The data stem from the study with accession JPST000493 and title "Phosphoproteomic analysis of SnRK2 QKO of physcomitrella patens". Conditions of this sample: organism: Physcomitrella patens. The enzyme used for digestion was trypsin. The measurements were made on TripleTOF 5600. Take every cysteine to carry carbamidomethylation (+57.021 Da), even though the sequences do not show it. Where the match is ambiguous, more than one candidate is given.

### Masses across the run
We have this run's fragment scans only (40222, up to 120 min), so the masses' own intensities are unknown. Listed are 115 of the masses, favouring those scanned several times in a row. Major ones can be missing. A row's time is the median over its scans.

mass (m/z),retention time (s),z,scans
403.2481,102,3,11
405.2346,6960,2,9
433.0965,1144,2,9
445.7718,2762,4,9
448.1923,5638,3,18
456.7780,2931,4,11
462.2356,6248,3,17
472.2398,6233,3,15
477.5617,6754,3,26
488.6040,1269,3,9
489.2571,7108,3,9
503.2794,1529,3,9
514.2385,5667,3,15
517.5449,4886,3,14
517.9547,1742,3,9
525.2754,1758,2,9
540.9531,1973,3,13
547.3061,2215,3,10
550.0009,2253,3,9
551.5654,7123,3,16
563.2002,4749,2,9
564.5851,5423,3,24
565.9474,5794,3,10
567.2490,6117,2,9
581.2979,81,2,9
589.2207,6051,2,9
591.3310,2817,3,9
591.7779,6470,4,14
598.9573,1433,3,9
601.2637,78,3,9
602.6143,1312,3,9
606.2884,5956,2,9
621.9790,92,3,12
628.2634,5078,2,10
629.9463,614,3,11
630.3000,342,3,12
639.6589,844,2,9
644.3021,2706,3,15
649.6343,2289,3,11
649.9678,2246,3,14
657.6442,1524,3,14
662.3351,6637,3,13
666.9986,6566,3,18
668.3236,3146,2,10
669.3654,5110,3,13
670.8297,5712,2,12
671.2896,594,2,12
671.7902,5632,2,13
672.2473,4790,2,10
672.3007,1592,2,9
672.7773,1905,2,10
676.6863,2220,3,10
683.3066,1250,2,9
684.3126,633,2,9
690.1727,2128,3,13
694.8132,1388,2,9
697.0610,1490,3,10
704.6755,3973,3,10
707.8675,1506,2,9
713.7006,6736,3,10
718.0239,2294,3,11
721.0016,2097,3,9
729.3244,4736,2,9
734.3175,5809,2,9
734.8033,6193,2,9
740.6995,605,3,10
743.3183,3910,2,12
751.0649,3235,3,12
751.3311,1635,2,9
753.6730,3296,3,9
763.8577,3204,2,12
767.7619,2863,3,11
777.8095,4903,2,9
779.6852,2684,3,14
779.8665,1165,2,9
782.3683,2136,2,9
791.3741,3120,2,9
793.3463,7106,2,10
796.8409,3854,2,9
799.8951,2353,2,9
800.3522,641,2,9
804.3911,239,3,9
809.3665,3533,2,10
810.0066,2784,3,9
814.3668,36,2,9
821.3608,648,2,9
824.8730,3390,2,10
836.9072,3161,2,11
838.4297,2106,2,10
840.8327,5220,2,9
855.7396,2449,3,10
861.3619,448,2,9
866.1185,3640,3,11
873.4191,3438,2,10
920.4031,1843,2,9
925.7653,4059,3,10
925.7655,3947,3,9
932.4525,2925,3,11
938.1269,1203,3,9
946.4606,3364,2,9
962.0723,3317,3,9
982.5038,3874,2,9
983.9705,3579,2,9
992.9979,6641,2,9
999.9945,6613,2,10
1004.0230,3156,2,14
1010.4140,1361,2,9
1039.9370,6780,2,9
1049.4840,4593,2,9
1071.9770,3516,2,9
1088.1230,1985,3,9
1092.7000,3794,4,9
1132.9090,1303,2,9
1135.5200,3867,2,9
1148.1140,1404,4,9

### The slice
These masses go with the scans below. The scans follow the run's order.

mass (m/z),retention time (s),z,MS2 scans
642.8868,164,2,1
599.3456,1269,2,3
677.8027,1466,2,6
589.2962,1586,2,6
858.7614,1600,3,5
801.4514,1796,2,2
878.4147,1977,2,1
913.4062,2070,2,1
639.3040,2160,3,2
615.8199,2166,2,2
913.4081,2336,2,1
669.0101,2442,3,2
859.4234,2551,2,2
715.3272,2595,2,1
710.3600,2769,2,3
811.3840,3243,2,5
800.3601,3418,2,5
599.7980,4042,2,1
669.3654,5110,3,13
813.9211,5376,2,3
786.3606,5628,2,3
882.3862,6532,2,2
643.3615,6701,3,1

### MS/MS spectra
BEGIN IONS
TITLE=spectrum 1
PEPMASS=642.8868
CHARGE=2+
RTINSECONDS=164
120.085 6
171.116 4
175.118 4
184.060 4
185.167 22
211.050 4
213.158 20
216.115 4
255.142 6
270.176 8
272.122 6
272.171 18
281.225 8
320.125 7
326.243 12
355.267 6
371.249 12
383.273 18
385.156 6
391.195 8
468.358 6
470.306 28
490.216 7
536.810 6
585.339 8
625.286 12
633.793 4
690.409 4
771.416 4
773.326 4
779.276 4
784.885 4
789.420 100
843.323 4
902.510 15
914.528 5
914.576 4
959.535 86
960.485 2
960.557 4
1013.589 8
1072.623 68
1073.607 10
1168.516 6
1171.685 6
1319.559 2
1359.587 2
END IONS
Annotation:
ion	m/z
y1 +R	175.12
y2 +P	272.17
y4 +VV	470.31
y5 +D	585.34
y7 +FG	789.42
y8 +L	902.51
y9 +G	959.54
y10 +L	1072.62
y10 2+	536.81
y11 +V	1171.69
b2 +IV	213.16
b3 +L	326.24
b4 +G	383.27
b9	914.53
b10 +V	1013.59
y2-NH3	255.14
y7-H2O	771.42
a2	185.17
a4	355.27
int GDV	272.12
int FGD	320.13
Best hit: IVLGLFGDVVPR (confident, 99%)

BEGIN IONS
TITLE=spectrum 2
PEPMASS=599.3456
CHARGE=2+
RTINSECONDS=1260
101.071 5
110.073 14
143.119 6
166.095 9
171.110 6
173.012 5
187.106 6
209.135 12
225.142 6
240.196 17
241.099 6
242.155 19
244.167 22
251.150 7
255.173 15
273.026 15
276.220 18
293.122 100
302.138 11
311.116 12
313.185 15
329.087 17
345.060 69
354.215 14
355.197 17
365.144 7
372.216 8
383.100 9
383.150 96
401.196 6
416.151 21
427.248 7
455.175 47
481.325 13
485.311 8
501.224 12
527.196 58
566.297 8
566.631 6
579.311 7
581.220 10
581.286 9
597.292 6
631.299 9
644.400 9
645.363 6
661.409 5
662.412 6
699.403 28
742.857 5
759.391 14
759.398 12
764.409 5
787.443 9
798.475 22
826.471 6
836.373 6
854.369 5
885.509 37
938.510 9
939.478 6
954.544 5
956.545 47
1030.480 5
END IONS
Annotation:
ion	m/z
y2 +PK	244.17
y4 +IQ	485.31
y6 +DV	699.40
y7 +V	798.48
y8 +S	885.51
y9 +A	956.55
b4	313.19
b9	826.47
y3-H2O	354.22
y3-NH3	355.20
a2	101.07
int SVD	302.14
Best hit: AGIASVDVIQPK (confident, 99%)

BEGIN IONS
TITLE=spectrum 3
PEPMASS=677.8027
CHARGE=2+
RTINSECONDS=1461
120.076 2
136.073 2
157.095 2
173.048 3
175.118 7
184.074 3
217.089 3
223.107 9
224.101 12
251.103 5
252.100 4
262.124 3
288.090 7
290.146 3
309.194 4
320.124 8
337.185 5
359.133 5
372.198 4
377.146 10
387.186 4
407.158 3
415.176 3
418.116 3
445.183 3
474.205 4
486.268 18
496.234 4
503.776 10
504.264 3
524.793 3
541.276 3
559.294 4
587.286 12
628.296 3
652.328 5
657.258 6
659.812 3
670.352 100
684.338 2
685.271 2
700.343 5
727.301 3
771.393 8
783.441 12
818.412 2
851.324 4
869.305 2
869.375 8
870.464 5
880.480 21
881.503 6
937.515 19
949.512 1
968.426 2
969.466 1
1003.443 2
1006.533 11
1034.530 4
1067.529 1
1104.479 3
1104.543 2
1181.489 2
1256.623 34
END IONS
Annotation:
ion	m/z
y1 +R	175.12
y2 +D	290.15
y4 +PV	486.27
y6 +PS	670.35
y7 +L	783.44
y8 +P	880.48
y9 +G	937.52
b2 +SY	251.10
b6	685.27
y10-H3PO4	1006.53
y10-H3PO4 2+	503.78
b3-H3PO4	320.12
b4-H3PO4	377.15
b5-H3PO4	474.21
b6-H3PO4	587.29
b7-H3PO4	684.34
b8-H2O	851.32
a2	223.11
imm. Y	136.07
Best hit: SYS(ph)GPLPSPVDR (confident, 99%)

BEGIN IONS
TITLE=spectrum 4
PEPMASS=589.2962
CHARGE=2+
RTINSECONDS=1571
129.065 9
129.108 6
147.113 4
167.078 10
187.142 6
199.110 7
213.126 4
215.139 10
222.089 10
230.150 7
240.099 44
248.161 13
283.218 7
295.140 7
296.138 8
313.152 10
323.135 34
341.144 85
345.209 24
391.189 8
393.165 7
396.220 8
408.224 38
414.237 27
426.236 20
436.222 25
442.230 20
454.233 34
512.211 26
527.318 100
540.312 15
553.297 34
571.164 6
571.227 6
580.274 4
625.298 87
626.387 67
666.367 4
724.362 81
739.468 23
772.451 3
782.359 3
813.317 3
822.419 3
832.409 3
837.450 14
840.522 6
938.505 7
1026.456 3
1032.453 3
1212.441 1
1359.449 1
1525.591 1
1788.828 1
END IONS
Annotation:
ion	m/z
y1 +K	147.11
y2 +T	248.16
y3 +P	345.21
y4 +S(ph)	512.21
y5 +L	625.30
y5 2+	313.15
y6 +V	724.36
y7 +L	837.45
y8 +T	938.51
b2 +(pyro)-QQ	240.10
b3 +T	341.14
b4 +L	454.23
b5 +V	553.30
y2-H2O	230.15
y4-H3PO4	414.24
y5-H3PO4	527.32
y6-H3PO4	626.39
y7-H3PO4	739.47
y8-H3PO4	840.52
b2-H2O	222.09
b3-H2O	323.14
b4-H2O	436.22
a4	426.24
parent-H3PO4 2+	540.31
int PT	199.11
int TL	215.14
Best hit: (pyro)-QQTLVLS(ph)PTK (confident, 99%)

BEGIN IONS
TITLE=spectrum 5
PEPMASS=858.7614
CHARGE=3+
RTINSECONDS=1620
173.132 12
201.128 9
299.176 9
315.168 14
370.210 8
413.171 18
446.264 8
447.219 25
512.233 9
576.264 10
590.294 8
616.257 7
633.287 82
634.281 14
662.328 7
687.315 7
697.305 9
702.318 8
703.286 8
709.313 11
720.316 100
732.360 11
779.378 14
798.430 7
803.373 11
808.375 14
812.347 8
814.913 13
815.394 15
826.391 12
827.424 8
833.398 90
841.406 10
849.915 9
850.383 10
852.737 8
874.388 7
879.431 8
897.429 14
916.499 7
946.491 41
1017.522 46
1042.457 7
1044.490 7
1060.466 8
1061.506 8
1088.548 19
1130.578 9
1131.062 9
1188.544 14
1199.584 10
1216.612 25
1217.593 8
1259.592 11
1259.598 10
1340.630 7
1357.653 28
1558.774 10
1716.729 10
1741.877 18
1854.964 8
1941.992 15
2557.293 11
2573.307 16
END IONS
Annotation:
ion	m/z
y4	447.22
y5 +E	576.26
y6 +G	633.29
y7 +S	720.32
y8 +L	833.40
y9 +I	946.49
y10 +A	1017.52
y11 +A	1088.55
y12 +Q	1216.61
y23 2+	1130.58
b3 +SIN	315.17
b8	826.39
b9 +A	897.43
b12 +YGA	1188.54
b13 +A	1259.59
b18	1741.88
b19 +L	1854.96
b20 +S	1941.99
y6-NH3	616.26
y7-H2O	702.32
y7-NH3	703.29
y8-H2O	815.39
y12-NH3	1199.58
b7-H2O	709.31
b8-H2O	808.38
b9-H2O	879.43
b14-H2O	1340.63
a2	173.13
int AAVQ	370.21
int PDEAV	512.23
Best hit: SINPDEAVAYGAAVQAAILSGEGNEK (probable, 90%); alternatively SINPDEAVAYGAAVQAAILSGEGDQK (unlikely, 5%)
More than one peptide fits the precursor and some of the fragments.

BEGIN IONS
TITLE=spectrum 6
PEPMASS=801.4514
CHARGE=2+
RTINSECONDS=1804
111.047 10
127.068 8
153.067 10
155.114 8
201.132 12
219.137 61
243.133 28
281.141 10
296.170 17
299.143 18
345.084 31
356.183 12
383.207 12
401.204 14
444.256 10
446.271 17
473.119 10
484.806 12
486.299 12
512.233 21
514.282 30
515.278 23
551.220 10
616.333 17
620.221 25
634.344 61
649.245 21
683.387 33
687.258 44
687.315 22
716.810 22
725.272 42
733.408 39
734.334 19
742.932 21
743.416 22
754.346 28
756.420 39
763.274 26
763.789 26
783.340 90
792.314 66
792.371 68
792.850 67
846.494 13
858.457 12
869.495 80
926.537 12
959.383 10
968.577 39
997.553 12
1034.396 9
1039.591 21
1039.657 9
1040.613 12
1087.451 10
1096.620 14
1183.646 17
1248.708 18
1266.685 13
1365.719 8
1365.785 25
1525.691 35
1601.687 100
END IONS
Annotation:
ion	m/z
y2 +TV	219.14
y7	634.34
y8 +V	733.41
y9 +I	846.49
b4	401.20
b5 +I	514.28
b7 +LE	756.42
b8 +I	869.50
b9 +V	968.58
b10 +A	1039.59
b11 +G	1096.62
b12 +S	1183.65
y7-H2O	616.33
b13-H2O	1266.69
b14-H2O	1365.79
Best hit: ITGEILEIVAGSTVTV (confident, 99%)

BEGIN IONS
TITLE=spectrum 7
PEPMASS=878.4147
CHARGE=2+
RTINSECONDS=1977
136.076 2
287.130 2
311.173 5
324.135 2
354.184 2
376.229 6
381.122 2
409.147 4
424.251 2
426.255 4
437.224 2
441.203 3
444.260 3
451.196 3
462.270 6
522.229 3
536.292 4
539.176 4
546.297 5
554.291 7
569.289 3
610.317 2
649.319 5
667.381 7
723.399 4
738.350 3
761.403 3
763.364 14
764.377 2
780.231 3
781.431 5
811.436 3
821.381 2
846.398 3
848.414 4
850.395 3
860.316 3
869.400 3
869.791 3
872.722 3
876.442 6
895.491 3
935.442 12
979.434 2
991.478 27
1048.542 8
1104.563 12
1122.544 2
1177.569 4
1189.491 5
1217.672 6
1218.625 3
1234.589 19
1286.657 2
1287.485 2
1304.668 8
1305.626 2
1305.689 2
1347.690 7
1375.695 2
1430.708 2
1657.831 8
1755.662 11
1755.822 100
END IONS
Annotation:
ion	m/z
y6	546.30
y8 +SQ	761.40
y9 +S	848.41
y10 +S	935.44
y11 +I	1048.54
y12 +E	1177.57
y13 +G	1234.59
y14 +I	1347.69
b3 +S(ph)IQ	409.15
b4 +I	522.23
b7 +GEI	821.38
b3-H3PO4	311.17
b4-H3PO4	424.25
b6-H3PO4	610.32
b7-H3PO4	723.40
parent-H2O 2+	869.40
parent	1755.82
Best hit: S(ph)IQIGEISSSQGGSVAR (confident, 99%)

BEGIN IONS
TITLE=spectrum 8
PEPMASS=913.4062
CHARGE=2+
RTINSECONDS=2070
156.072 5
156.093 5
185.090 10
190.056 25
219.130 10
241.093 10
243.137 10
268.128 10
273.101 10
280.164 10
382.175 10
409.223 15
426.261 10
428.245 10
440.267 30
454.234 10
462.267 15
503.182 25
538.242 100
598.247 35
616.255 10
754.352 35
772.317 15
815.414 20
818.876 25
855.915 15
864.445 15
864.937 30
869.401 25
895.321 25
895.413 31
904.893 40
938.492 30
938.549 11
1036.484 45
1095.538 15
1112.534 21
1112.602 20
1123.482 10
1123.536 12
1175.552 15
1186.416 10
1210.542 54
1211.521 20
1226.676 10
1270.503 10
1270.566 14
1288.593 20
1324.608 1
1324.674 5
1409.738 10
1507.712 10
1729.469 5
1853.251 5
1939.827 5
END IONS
Annotation:
ion	m/z
y4	538.24
y9	1036.48
y10 +S	1123.54
y11 +S	1210.54
y14 +PSI	1507.71
y14 2+	754.35
y15 2+ +E	818.88
b1 +(ac)-M(ox)	190.06
b4 +EPS	503.18
b5 +I	616.26
b12	1288.59
y4-H3PO4	440.27
y9-H3PO4	938.49
y14-H3PO4	1409.74
b5-H2O	598.25
b7-H2O	772.32
b12-H2O	1270.57
parent-NH3 2+	904.89
int PS	185.09
Best hit: (ac)-M(ox)EPSISSPNSSLPVS(ph)R (probable, 90%)

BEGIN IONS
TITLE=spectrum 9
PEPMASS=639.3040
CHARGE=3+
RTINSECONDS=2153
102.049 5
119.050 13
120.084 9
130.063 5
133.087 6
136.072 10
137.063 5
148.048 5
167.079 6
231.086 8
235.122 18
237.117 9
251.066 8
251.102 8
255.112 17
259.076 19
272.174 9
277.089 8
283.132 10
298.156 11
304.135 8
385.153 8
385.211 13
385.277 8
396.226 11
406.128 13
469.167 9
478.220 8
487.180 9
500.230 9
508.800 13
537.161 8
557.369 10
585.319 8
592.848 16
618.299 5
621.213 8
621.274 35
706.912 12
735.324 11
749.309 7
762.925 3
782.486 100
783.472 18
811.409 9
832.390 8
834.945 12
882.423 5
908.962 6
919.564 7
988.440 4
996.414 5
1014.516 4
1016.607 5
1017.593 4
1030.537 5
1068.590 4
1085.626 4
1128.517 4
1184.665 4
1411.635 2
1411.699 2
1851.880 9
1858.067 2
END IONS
Annotation:
ion	m/z
y5	557.37
y7 +PQ	782.49
y8 +H	919.56
y9 +P	1016.61
y9 2+	508.80
b2 +M(ox)E	277.09
b3 +E	406.13
y10-H3PO4	1085.63
y11-H3PO4 2+	592.85
y13-H3PO4 2+	706.91
y14-H2O 2+	811.41
b2-H2O	259.08
int PQGL	396.23
Best hit: M(ox)EEEVVS(ph)PHPQGLLVR (confident, 99%)

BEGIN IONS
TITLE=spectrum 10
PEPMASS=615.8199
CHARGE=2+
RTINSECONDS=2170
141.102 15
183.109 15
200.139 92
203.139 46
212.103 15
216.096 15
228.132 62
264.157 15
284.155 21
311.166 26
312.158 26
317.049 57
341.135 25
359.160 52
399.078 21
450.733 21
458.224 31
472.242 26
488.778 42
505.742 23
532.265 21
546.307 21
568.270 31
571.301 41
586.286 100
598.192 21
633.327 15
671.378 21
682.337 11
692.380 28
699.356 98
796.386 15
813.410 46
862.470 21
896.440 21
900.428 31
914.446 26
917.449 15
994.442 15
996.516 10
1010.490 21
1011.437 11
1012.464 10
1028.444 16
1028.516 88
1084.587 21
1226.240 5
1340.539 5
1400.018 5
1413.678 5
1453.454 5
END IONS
Annotation:
ion	m/z
y2 +LA	203.14
y5 +NSQ	532.27
b2 +NI	228.13
b4 +TE	458.22
b5 +Q	586.29
b6 +I	699.36
b7 +N	813.41
b8 +S	900.43
b9 +Q	1028.52
b3-H2O	311.17
b3-NH3	312.16
b5-H2O	568.27
b6-NH3	682.34
b7-NH3	796.39
b9-H2O	1010.49
a2	200.14
int SQ	216.10
int ITEQ	472.24
Best hit: NITEQINSQLA (confident, 99%)

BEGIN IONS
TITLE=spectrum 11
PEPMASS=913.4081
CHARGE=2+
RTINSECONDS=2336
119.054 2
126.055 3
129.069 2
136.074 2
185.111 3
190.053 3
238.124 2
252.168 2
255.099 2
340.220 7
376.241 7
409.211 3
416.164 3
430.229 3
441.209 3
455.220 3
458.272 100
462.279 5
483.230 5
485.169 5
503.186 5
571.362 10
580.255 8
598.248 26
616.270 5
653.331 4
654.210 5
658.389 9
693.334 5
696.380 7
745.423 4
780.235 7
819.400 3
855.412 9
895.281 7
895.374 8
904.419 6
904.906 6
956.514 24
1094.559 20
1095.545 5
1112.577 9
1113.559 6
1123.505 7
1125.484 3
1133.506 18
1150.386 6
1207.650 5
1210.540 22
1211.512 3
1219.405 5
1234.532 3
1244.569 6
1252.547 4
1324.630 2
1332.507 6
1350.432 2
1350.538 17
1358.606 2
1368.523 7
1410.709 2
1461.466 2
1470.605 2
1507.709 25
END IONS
The same precursor as scan 8, but 4 min later. A modification may sit on another residue here, which would move the fragments between the two sites. The peaks in common include that scan's b1, b4, b5, y11 and y14.
Annotation:
ion	m/z
y4	458.27
y5 +L	571.36
y6 +S	658.39
y7 +S	745.42
y8 2+ +N	430.23
y9 +P	956.51
y10 +S(ph)	1123.51
y11 +S	1210.54
y14 +PSI	1507.71
b1 +(ac)-M(ox)	190.05
b4 +EPS	503.19
b5 +I	616.27
b12	1368.52
y11-H3PO4	1112.58
b2-CH4SO	255.10
b4-H2O	485.17
b5-H2O	598.25
b12-H2O	1350.54
parent-NH3 2+	904.91
Best hit: (ac)-M(ox)EPSISS(ph)PNSSLPVSR (confident, 98%)

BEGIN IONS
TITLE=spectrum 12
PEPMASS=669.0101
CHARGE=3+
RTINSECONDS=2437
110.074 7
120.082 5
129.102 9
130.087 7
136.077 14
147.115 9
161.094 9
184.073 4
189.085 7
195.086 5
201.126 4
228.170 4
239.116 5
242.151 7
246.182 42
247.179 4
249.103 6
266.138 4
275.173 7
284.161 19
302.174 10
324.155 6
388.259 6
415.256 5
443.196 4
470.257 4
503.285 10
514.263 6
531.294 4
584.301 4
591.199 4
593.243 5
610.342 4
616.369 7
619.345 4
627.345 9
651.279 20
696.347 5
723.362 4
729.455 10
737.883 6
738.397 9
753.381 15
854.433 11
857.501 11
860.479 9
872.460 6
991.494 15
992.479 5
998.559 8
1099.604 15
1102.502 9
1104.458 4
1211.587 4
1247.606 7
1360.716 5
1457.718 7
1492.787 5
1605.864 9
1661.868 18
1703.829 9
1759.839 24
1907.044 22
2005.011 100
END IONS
Annotation:
ion	m/z
y1 +K	147.12
y2 +V	246.18
y14	1703.83
b2 +TS	189.09
b3 +I	302.17
b4 +L	415.26
b15	1759.84
y1-H2O	129.10
y1-NH3	130.09
y2-H2O	228.17
y9-H3PO4	998.56
y10-H3PO4	1099.60
y13-H3PO4	1492.79
y14-H3PO4	1605.86
b3-H2O	284.16
b15-H3PO4	1661.87
a2	161.09
parent	2005.01
int RELD	514.26
imm. H	110.07
Best hit: TSILQQHTGS(ph)LRELDVK (probable, 85%); alternatively TSILQQHT(ph)GSLRELDVK (unlikely, 5%)
Same sequence; the site is what is uncertain.
Probable second peptide in the scan: SDYNGALIDIGAK, charge 2, m/z 668.84; its peaks: y3 275.17, y5 503.29, y6 616.37, y7 729.46

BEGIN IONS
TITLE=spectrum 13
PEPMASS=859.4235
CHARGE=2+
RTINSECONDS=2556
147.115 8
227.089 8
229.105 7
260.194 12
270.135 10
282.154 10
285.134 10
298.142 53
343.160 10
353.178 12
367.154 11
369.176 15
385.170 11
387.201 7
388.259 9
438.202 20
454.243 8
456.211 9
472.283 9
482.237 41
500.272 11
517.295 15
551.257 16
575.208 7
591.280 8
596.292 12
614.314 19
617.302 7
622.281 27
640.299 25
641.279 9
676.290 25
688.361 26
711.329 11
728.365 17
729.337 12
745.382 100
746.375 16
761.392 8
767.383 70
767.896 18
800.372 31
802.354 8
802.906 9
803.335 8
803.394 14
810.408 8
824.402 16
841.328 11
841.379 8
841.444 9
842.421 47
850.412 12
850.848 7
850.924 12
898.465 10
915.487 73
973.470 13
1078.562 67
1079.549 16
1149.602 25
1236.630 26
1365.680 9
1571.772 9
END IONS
Annotation:
ion	m/z
y1 +K	147.12
y2 +L	260.19
y3 +Q	388.26
y4 +E	517.30
y6 +GN	688.36
y7 +G	745.38
y9 +GL	915.49
y10 +Y	1078.56
y11 +A	1149.60
y12 +S	1236.63
y13 +E	1365.68
y15 2+ +PA	767.38
y16 2+ +A	802.91
b4	353.18
b5 +E	482.24
b7 +SA	640.30
b10 +YGL	973.47
b16	1571.77
y4-NH3	500.27
y5-NH3	614.31
y7-NH3	728.37
y8-NH3	841.44
y9-NH3	898.47
b6-H2O	551.26
b7-H2O	622.28
parent-H2O 2+	850.41
parent-NH3 2+	850.92
int PAE	298.14
int PAESA	456.21
Best hit: (ac)-AAPAESAYGLGGNEQLK (confident, 99%)

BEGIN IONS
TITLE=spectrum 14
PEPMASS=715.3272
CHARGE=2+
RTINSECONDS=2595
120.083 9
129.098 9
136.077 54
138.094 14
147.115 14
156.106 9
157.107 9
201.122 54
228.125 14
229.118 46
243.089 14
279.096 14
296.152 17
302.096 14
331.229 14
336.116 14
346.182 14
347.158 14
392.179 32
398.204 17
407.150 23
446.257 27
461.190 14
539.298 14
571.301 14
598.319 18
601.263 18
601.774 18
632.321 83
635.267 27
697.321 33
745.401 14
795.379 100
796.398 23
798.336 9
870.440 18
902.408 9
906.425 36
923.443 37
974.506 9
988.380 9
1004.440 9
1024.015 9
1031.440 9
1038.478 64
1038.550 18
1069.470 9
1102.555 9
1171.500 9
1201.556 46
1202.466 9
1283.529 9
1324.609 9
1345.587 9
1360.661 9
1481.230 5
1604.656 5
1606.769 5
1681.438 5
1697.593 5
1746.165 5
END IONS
Annotation:
ion	m/z
y1 +K	147.12
y3 +AL	331.23
y4 +D	446.26
y6 +GE	632.32
y7 +Y	795.38
y7 2+	398.20
y8 +Q	923.44
y9 +D	1038.48
y10 +Y	1201.56
y10 2+	601.26
b2 +DI	229.12
b3 +Y	392.18
b5 +DQ	635.27
b6 +Y	798.34
b11	1283.53
y8-NH3	906.43
a2	201.12
int YD	279.10
int GED	302.10
imm. Y	136.08
Best hit: DIYDQYGEDALK (possible, 50%); alternatively DLYDQYGEDALK (possible, 50%)
Leucine and isoleucine cannot be told apart here.

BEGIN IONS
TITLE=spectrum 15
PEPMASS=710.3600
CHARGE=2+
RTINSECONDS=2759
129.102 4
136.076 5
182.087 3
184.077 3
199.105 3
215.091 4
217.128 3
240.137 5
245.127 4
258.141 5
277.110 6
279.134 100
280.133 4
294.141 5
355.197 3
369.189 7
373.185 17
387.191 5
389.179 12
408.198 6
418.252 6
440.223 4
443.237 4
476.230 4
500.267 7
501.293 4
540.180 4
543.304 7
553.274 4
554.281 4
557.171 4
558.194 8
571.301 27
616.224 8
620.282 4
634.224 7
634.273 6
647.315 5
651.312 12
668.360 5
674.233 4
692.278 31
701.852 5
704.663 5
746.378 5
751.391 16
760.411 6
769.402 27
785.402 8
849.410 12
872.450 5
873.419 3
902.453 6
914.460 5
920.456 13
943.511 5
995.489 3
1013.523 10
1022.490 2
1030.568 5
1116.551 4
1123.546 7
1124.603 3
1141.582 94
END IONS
Annotation:
ion	m/z
y2 +PY	279.13
y5 +PFQ	651.31
y7 +PT	849.41
y8 +A	920.46
b2 +KE	258.14
b3 +E	387.19
b4 +I	500.27
b5 +A	571.30
b6 +P	668.36
b7 +T	769.40
b9 +PF	1013.52
b10 +Q	1141.58
y3-H2O	389.18
y5-NH3	634.27
y8-H2O	902.45
b2-H2O	240.14
b5-NH3	554.28
b7-H2O	751.39
parent-NH3 2+	701.85
int PT	199.11
int PF	245.13
int PFQ	373.19
imm. Y	136.08
Best hit: KEEIAPTPFQPY (confident, 99%)

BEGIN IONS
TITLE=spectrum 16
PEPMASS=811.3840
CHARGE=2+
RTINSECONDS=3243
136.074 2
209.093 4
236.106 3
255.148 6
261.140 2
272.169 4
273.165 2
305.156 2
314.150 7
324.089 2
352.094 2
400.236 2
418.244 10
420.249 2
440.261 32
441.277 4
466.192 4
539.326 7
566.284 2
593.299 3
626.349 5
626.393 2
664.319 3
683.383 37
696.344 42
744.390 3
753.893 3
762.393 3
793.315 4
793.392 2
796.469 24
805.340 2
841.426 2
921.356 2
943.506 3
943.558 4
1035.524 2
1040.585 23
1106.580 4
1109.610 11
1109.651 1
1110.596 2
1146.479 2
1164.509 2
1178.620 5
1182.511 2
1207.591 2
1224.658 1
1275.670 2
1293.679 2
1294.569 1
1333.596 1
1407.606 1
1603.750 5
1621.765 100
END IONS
Annotation:
ion	m/z
y2 +PR	272.17
y4 +PA	440.26
y5 +V	539.33
y7 +GS	683.38
y8 +L	796.47
y10 +PF	1040.59
y11 +S(ph)	1207.59
y13 2+ +PS	696.34
b11	1182.51
y2-NH3	255.15
y11-H3PO4	1109.61
y13-H3PO4	1293.68
b11-H2O	1164.51
parent-H3PO4 2+	762.39
parent	1621.77
Best hit: ETPSS(ph)PFLGSVPAPR (probable, 95%)

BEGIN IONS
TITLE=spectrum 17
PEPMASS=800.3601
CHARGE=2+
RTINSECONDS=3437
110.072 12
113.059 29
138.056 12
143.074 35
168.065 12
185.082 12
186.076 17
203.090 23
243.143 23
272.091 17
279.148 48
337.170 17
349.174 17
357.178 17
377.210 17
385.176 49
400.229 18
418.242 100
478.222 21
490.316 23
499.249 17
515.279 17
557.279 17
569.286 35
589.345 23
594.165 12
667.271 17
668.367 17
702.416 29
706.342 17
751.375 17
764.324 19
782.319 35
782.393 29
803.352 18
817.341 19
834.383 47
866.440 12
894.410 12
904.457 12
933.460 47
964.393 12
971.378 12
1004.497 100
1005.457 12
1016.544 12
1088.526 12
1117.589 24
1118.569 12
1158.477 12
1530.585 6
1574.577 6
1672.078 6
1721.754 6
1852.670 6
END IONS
Annotation:
ion	m/z
y3 +DSK	349.17
y4 +E	478.22
y6 +EV	706.34
y7 +Q	834.38
y8 +V	933.46
y9 +A	1004.50
y10 +L	1117.59
b6	667.27
b8 +VQ	894.41
b3-H3PO4	272.09
b4-H3PO4	385.18
b6-H3PO4	569.29
b7-H3PO4	668.37
parent-H3PO4 2+	751.38
int VQE	357.18
Best hit: S(ph)DSLLAVQEVEDSK (likely, 65%); alternatively SDS(ph)LLAVQEVEDSK (unlikely, 35%)
Same sequence; the site is what is uncertain.

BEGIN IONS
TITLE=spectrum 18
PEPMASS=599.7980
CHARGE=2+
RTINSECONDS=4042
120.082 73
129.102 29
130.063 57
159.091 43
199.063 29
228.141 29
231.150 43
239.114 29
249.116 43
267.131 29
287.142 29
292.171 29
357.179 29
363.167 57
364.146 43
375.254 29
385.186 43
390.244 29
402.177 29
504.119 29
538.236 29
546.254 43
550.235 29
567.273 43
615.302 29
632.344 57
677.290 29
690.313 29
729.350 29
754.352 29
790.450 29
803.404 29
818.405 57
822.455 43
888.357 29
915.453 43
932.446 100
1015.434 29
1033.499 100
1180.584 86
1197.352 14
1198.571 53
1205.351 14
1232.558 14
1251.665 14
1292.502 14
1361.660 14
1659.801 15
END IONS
Annotation:
ion	m/z
y2 +TF	267.13
b6	632.34
b7 +W	818.41
b8 +N	932.45
b9 +T	1033.50
y2-H2O	249.12
y3-H2O	363.17
y3-NH3	364.15
y4-NH3	550.24
y6-H2O	677.29
b6-NH3	615.30
b8-NH3	915.45
parent	1198.57
imm. F	120.08
imm. W	159.09
Best hit: KFVEGAWNTF (likely, 70%); alternatively something else (unlikely, 30%)

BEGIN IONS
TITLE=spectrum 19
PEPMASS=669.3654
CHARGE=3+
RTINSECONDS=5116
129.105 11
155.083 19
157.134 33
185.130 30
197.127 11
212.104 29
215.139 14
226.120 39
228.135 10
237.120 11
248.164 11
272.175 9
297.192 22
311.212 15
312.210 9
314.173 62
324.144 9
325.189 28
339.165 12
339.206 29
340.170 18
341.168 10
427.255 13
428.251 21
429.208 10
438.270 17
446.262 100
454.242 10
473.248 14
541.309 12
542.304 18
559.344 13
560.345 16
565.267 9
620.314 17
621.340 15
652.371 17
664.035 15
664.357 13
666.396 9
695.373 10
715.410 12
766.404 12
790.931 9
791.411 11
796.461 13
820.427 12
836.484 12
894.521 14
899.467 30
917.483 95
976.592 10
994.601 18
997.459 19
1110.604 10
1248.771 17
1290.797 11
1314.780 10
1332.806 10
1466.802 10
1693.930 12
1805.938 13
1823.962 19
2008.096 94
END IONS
Annotation: no assignments
Best hit: unassigned

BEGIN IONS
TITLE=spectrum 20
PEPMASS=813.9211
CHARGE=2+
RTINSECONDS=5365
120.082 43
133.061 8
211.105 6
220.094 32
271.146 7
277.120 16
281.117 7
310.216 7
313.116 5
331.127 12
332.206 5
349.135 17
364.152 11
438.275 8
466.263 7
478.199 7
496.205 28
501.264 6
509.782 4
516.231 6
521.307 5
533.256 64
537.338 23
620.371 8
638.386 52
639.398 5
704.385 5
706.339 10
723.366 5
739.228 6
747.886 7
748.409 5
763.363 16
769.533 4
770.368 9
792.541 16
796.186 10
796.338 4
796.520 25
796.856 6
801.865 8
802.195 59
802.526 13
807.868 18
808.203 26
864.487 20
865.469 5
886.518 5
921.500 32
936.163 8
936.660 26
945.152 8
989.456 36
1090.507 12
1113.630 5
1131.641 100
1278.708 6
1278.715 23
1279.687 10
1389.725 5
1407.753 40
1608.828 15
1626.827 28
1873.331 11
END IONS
Annotation:
ion	m/z
y1 +N	133.06
y2 +S	220.09
y3 +E	349.14
y4 +F	496.21
y6 +PI	706.34
y7 +G	763.36
y9 +PE	989.46
y10 +T	1090.51
b5	537.34
b6 +T	638.39
b8 +PE	864.49
b9 +G	921.50
b11 +PI	1131.64
b12 +F	1278.71
b13 +E	1407.75
y3-H2O	331.13
y4-H2O	478.20
b6-H2O	620.37
b11-H2O	1113.63
b13-H2O	1389.73
parent	1626.83
int FE	277.12
int FES	364.15
imm. F	120.08
Best hit: VPVLQTPEGPIFESN (confident, 99%)

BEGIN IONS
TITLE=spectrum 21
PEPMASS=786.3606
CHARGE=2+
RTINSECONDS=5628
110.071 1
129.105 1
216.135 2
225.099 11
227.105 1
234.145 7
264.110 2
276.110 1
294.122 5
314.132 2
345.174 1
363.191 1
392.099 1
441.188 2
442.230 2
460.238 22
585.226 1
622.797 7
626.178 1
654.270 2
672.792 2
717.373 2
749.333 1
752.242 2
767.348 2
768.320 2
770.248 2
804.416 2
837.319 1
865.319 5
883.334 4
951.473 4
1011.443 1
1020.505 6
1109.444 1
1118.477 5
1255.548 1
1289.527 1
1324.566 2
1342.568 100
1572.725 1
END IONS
Annotation:
ion	m/z
y2 +SK	234.15
y3 +E	363.19
y4 +P	460.24
y7 +GSI	717.37
y8 +S	804.42
y9 +F	951.47
y10 +S(ph)	1118.48
y11 +H	1255.55
y12 +S	1342.57
b6	768.32
y2-H2O	216.14
y3-H2O	345.17
y4-H2O	442.23
y10-H3PO4	1020.51
y12-H2O	1324.57
y12-H3PO4 2+	622.80
b7-H2O	837.32
int SH	225.10
int PE	227.11
int PES	314.13
int SHS(ph)	392.10
imm. H	110.07
Best hit: TKSHS(ph)FSGSIPESK (confident, 98%)

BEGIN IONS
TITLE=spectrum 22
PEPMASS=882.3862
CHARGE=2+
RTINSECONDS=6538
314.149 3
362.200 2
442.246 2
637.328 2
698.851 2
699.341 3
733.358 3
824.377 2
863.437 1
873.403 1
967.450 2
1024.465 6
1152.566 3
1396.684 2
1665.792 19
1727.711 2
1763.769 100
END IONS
Annotation:
ion	m/z
y3 +NTK	362.20
y5 +FQ	637.33
y9	967.45
y10 +G	1024.47
y11 +K	1152.57
y13 +PF	1396.68
y13 2+	698.85
y14-H3PO4 2+	733.36
b7-H3PO4	699.34
parent	1763.77
Best hit: AES(ph)PFKGGSEGFQNTK (probable, 90%)

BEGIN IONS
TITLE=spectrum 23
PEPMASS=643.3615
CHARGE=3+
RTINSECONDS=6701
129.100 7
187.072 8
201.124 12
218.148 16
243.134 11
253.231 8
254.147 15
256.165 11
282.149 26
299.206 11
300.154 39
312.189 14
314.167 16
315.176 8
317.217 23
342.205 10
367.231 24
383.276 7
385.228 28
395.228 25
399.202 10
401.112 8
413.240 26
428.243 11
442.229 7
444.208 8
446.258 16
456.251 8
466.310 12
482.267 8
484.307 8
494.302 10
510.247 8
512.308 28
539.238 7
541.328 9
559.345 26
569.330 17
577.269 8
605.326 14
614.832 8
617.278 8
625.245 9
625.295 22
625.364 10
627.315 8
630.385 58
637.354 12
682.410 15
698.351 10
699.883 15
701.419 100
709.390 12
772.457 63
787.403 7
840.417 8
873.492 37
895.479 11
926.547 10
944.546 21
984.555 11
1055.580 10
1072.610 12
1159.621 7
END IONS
Annotation:
ion	m/z
y2 +AK	218.15
y3 +V	317.22
y4 +E	446.26
y5 +I	559.35
y6 +A	630.39
y7 +A	701.42
y8 +A	772.46
y9 +T	873.49
y10 +A	944.55
y12 +GA	1072.61
y13 +S	1159.62
b2 +EG	187.07
b3 +L	300.15
b4 +L	413.24
b5 +V	512.31
b6 +G	569.33
b7 +I	682.41
b11	984.56
b12 +A	1055.58
y2-NH3	201.12
y3-H2O	299.21
y4-H2O	428.24
y5-H2O	541.33
y7-H2O 2+	342.21
y10-H2O	926.55
y14-H2O 2+	614.83
y16-H2O 2+	699.88
b3-H2O	282.15
b4-H2O	395.23
b5-H2O	494.30
b10-H2O	895.48
parent-H2O 3+	637.35
int IE	243.13
int AAI	256.17
Best hit: EGLLVGISSGAATAAAIEVAK (confident, 99%)

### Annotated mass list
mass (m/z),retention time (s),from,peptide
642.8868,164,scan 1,IVLGLFGDVVPR
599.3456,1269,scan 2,AGIASVDVIQPK
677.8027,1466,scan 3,SYS(ph)GPLPSPVDR
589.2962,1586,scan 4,(pyro)-QQTLVLS(ph)PTK
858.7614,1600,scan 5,SINPDEAVAYGAAVQAAILSGEGNEK
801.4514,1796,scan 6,ITGEILEIVAGSTVTV
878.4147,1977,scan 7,S(ph)IQIGEISSSQGGSVAR
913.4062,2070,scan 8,(ac)-M(ox)EPSISSPNSSLPVS(ph)R
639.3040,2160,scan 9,M(ox)EEEVVS(ph)PHPQGLLVR
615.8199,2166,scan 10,NITEQINSQLA
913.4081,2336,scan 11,(ac)-M(ox)EPSISS(ph)PNSSLPVSR
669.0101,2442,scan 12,TSILQQHTGS(ph)LRELDVK (site uncertain)
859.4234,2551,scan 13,(ac)-AAPAESAYGLGGNEQLK
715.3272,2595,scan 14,DIYDQYGEDALK (I or L uncertain)
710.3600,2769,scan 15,KEEIAPTPFQPY
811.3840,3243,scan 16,ETPSS(ph)PFLGSVPAPR
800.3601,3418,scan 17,S(ph)DSLLAVQEVEDSK (site uncertain)
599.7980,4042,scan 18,KFVEGAWNTF (uncertain)
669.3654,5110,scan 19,no label
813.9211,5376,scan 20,VPVLQTPEGPIFESN
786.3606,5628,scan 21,TKSHS(ph)FSGSIPESK
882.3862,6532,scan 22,AES(ph)PFKGGSEGFQNTK
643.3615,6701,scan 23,EGLLVGISSGAATAAAIEVAK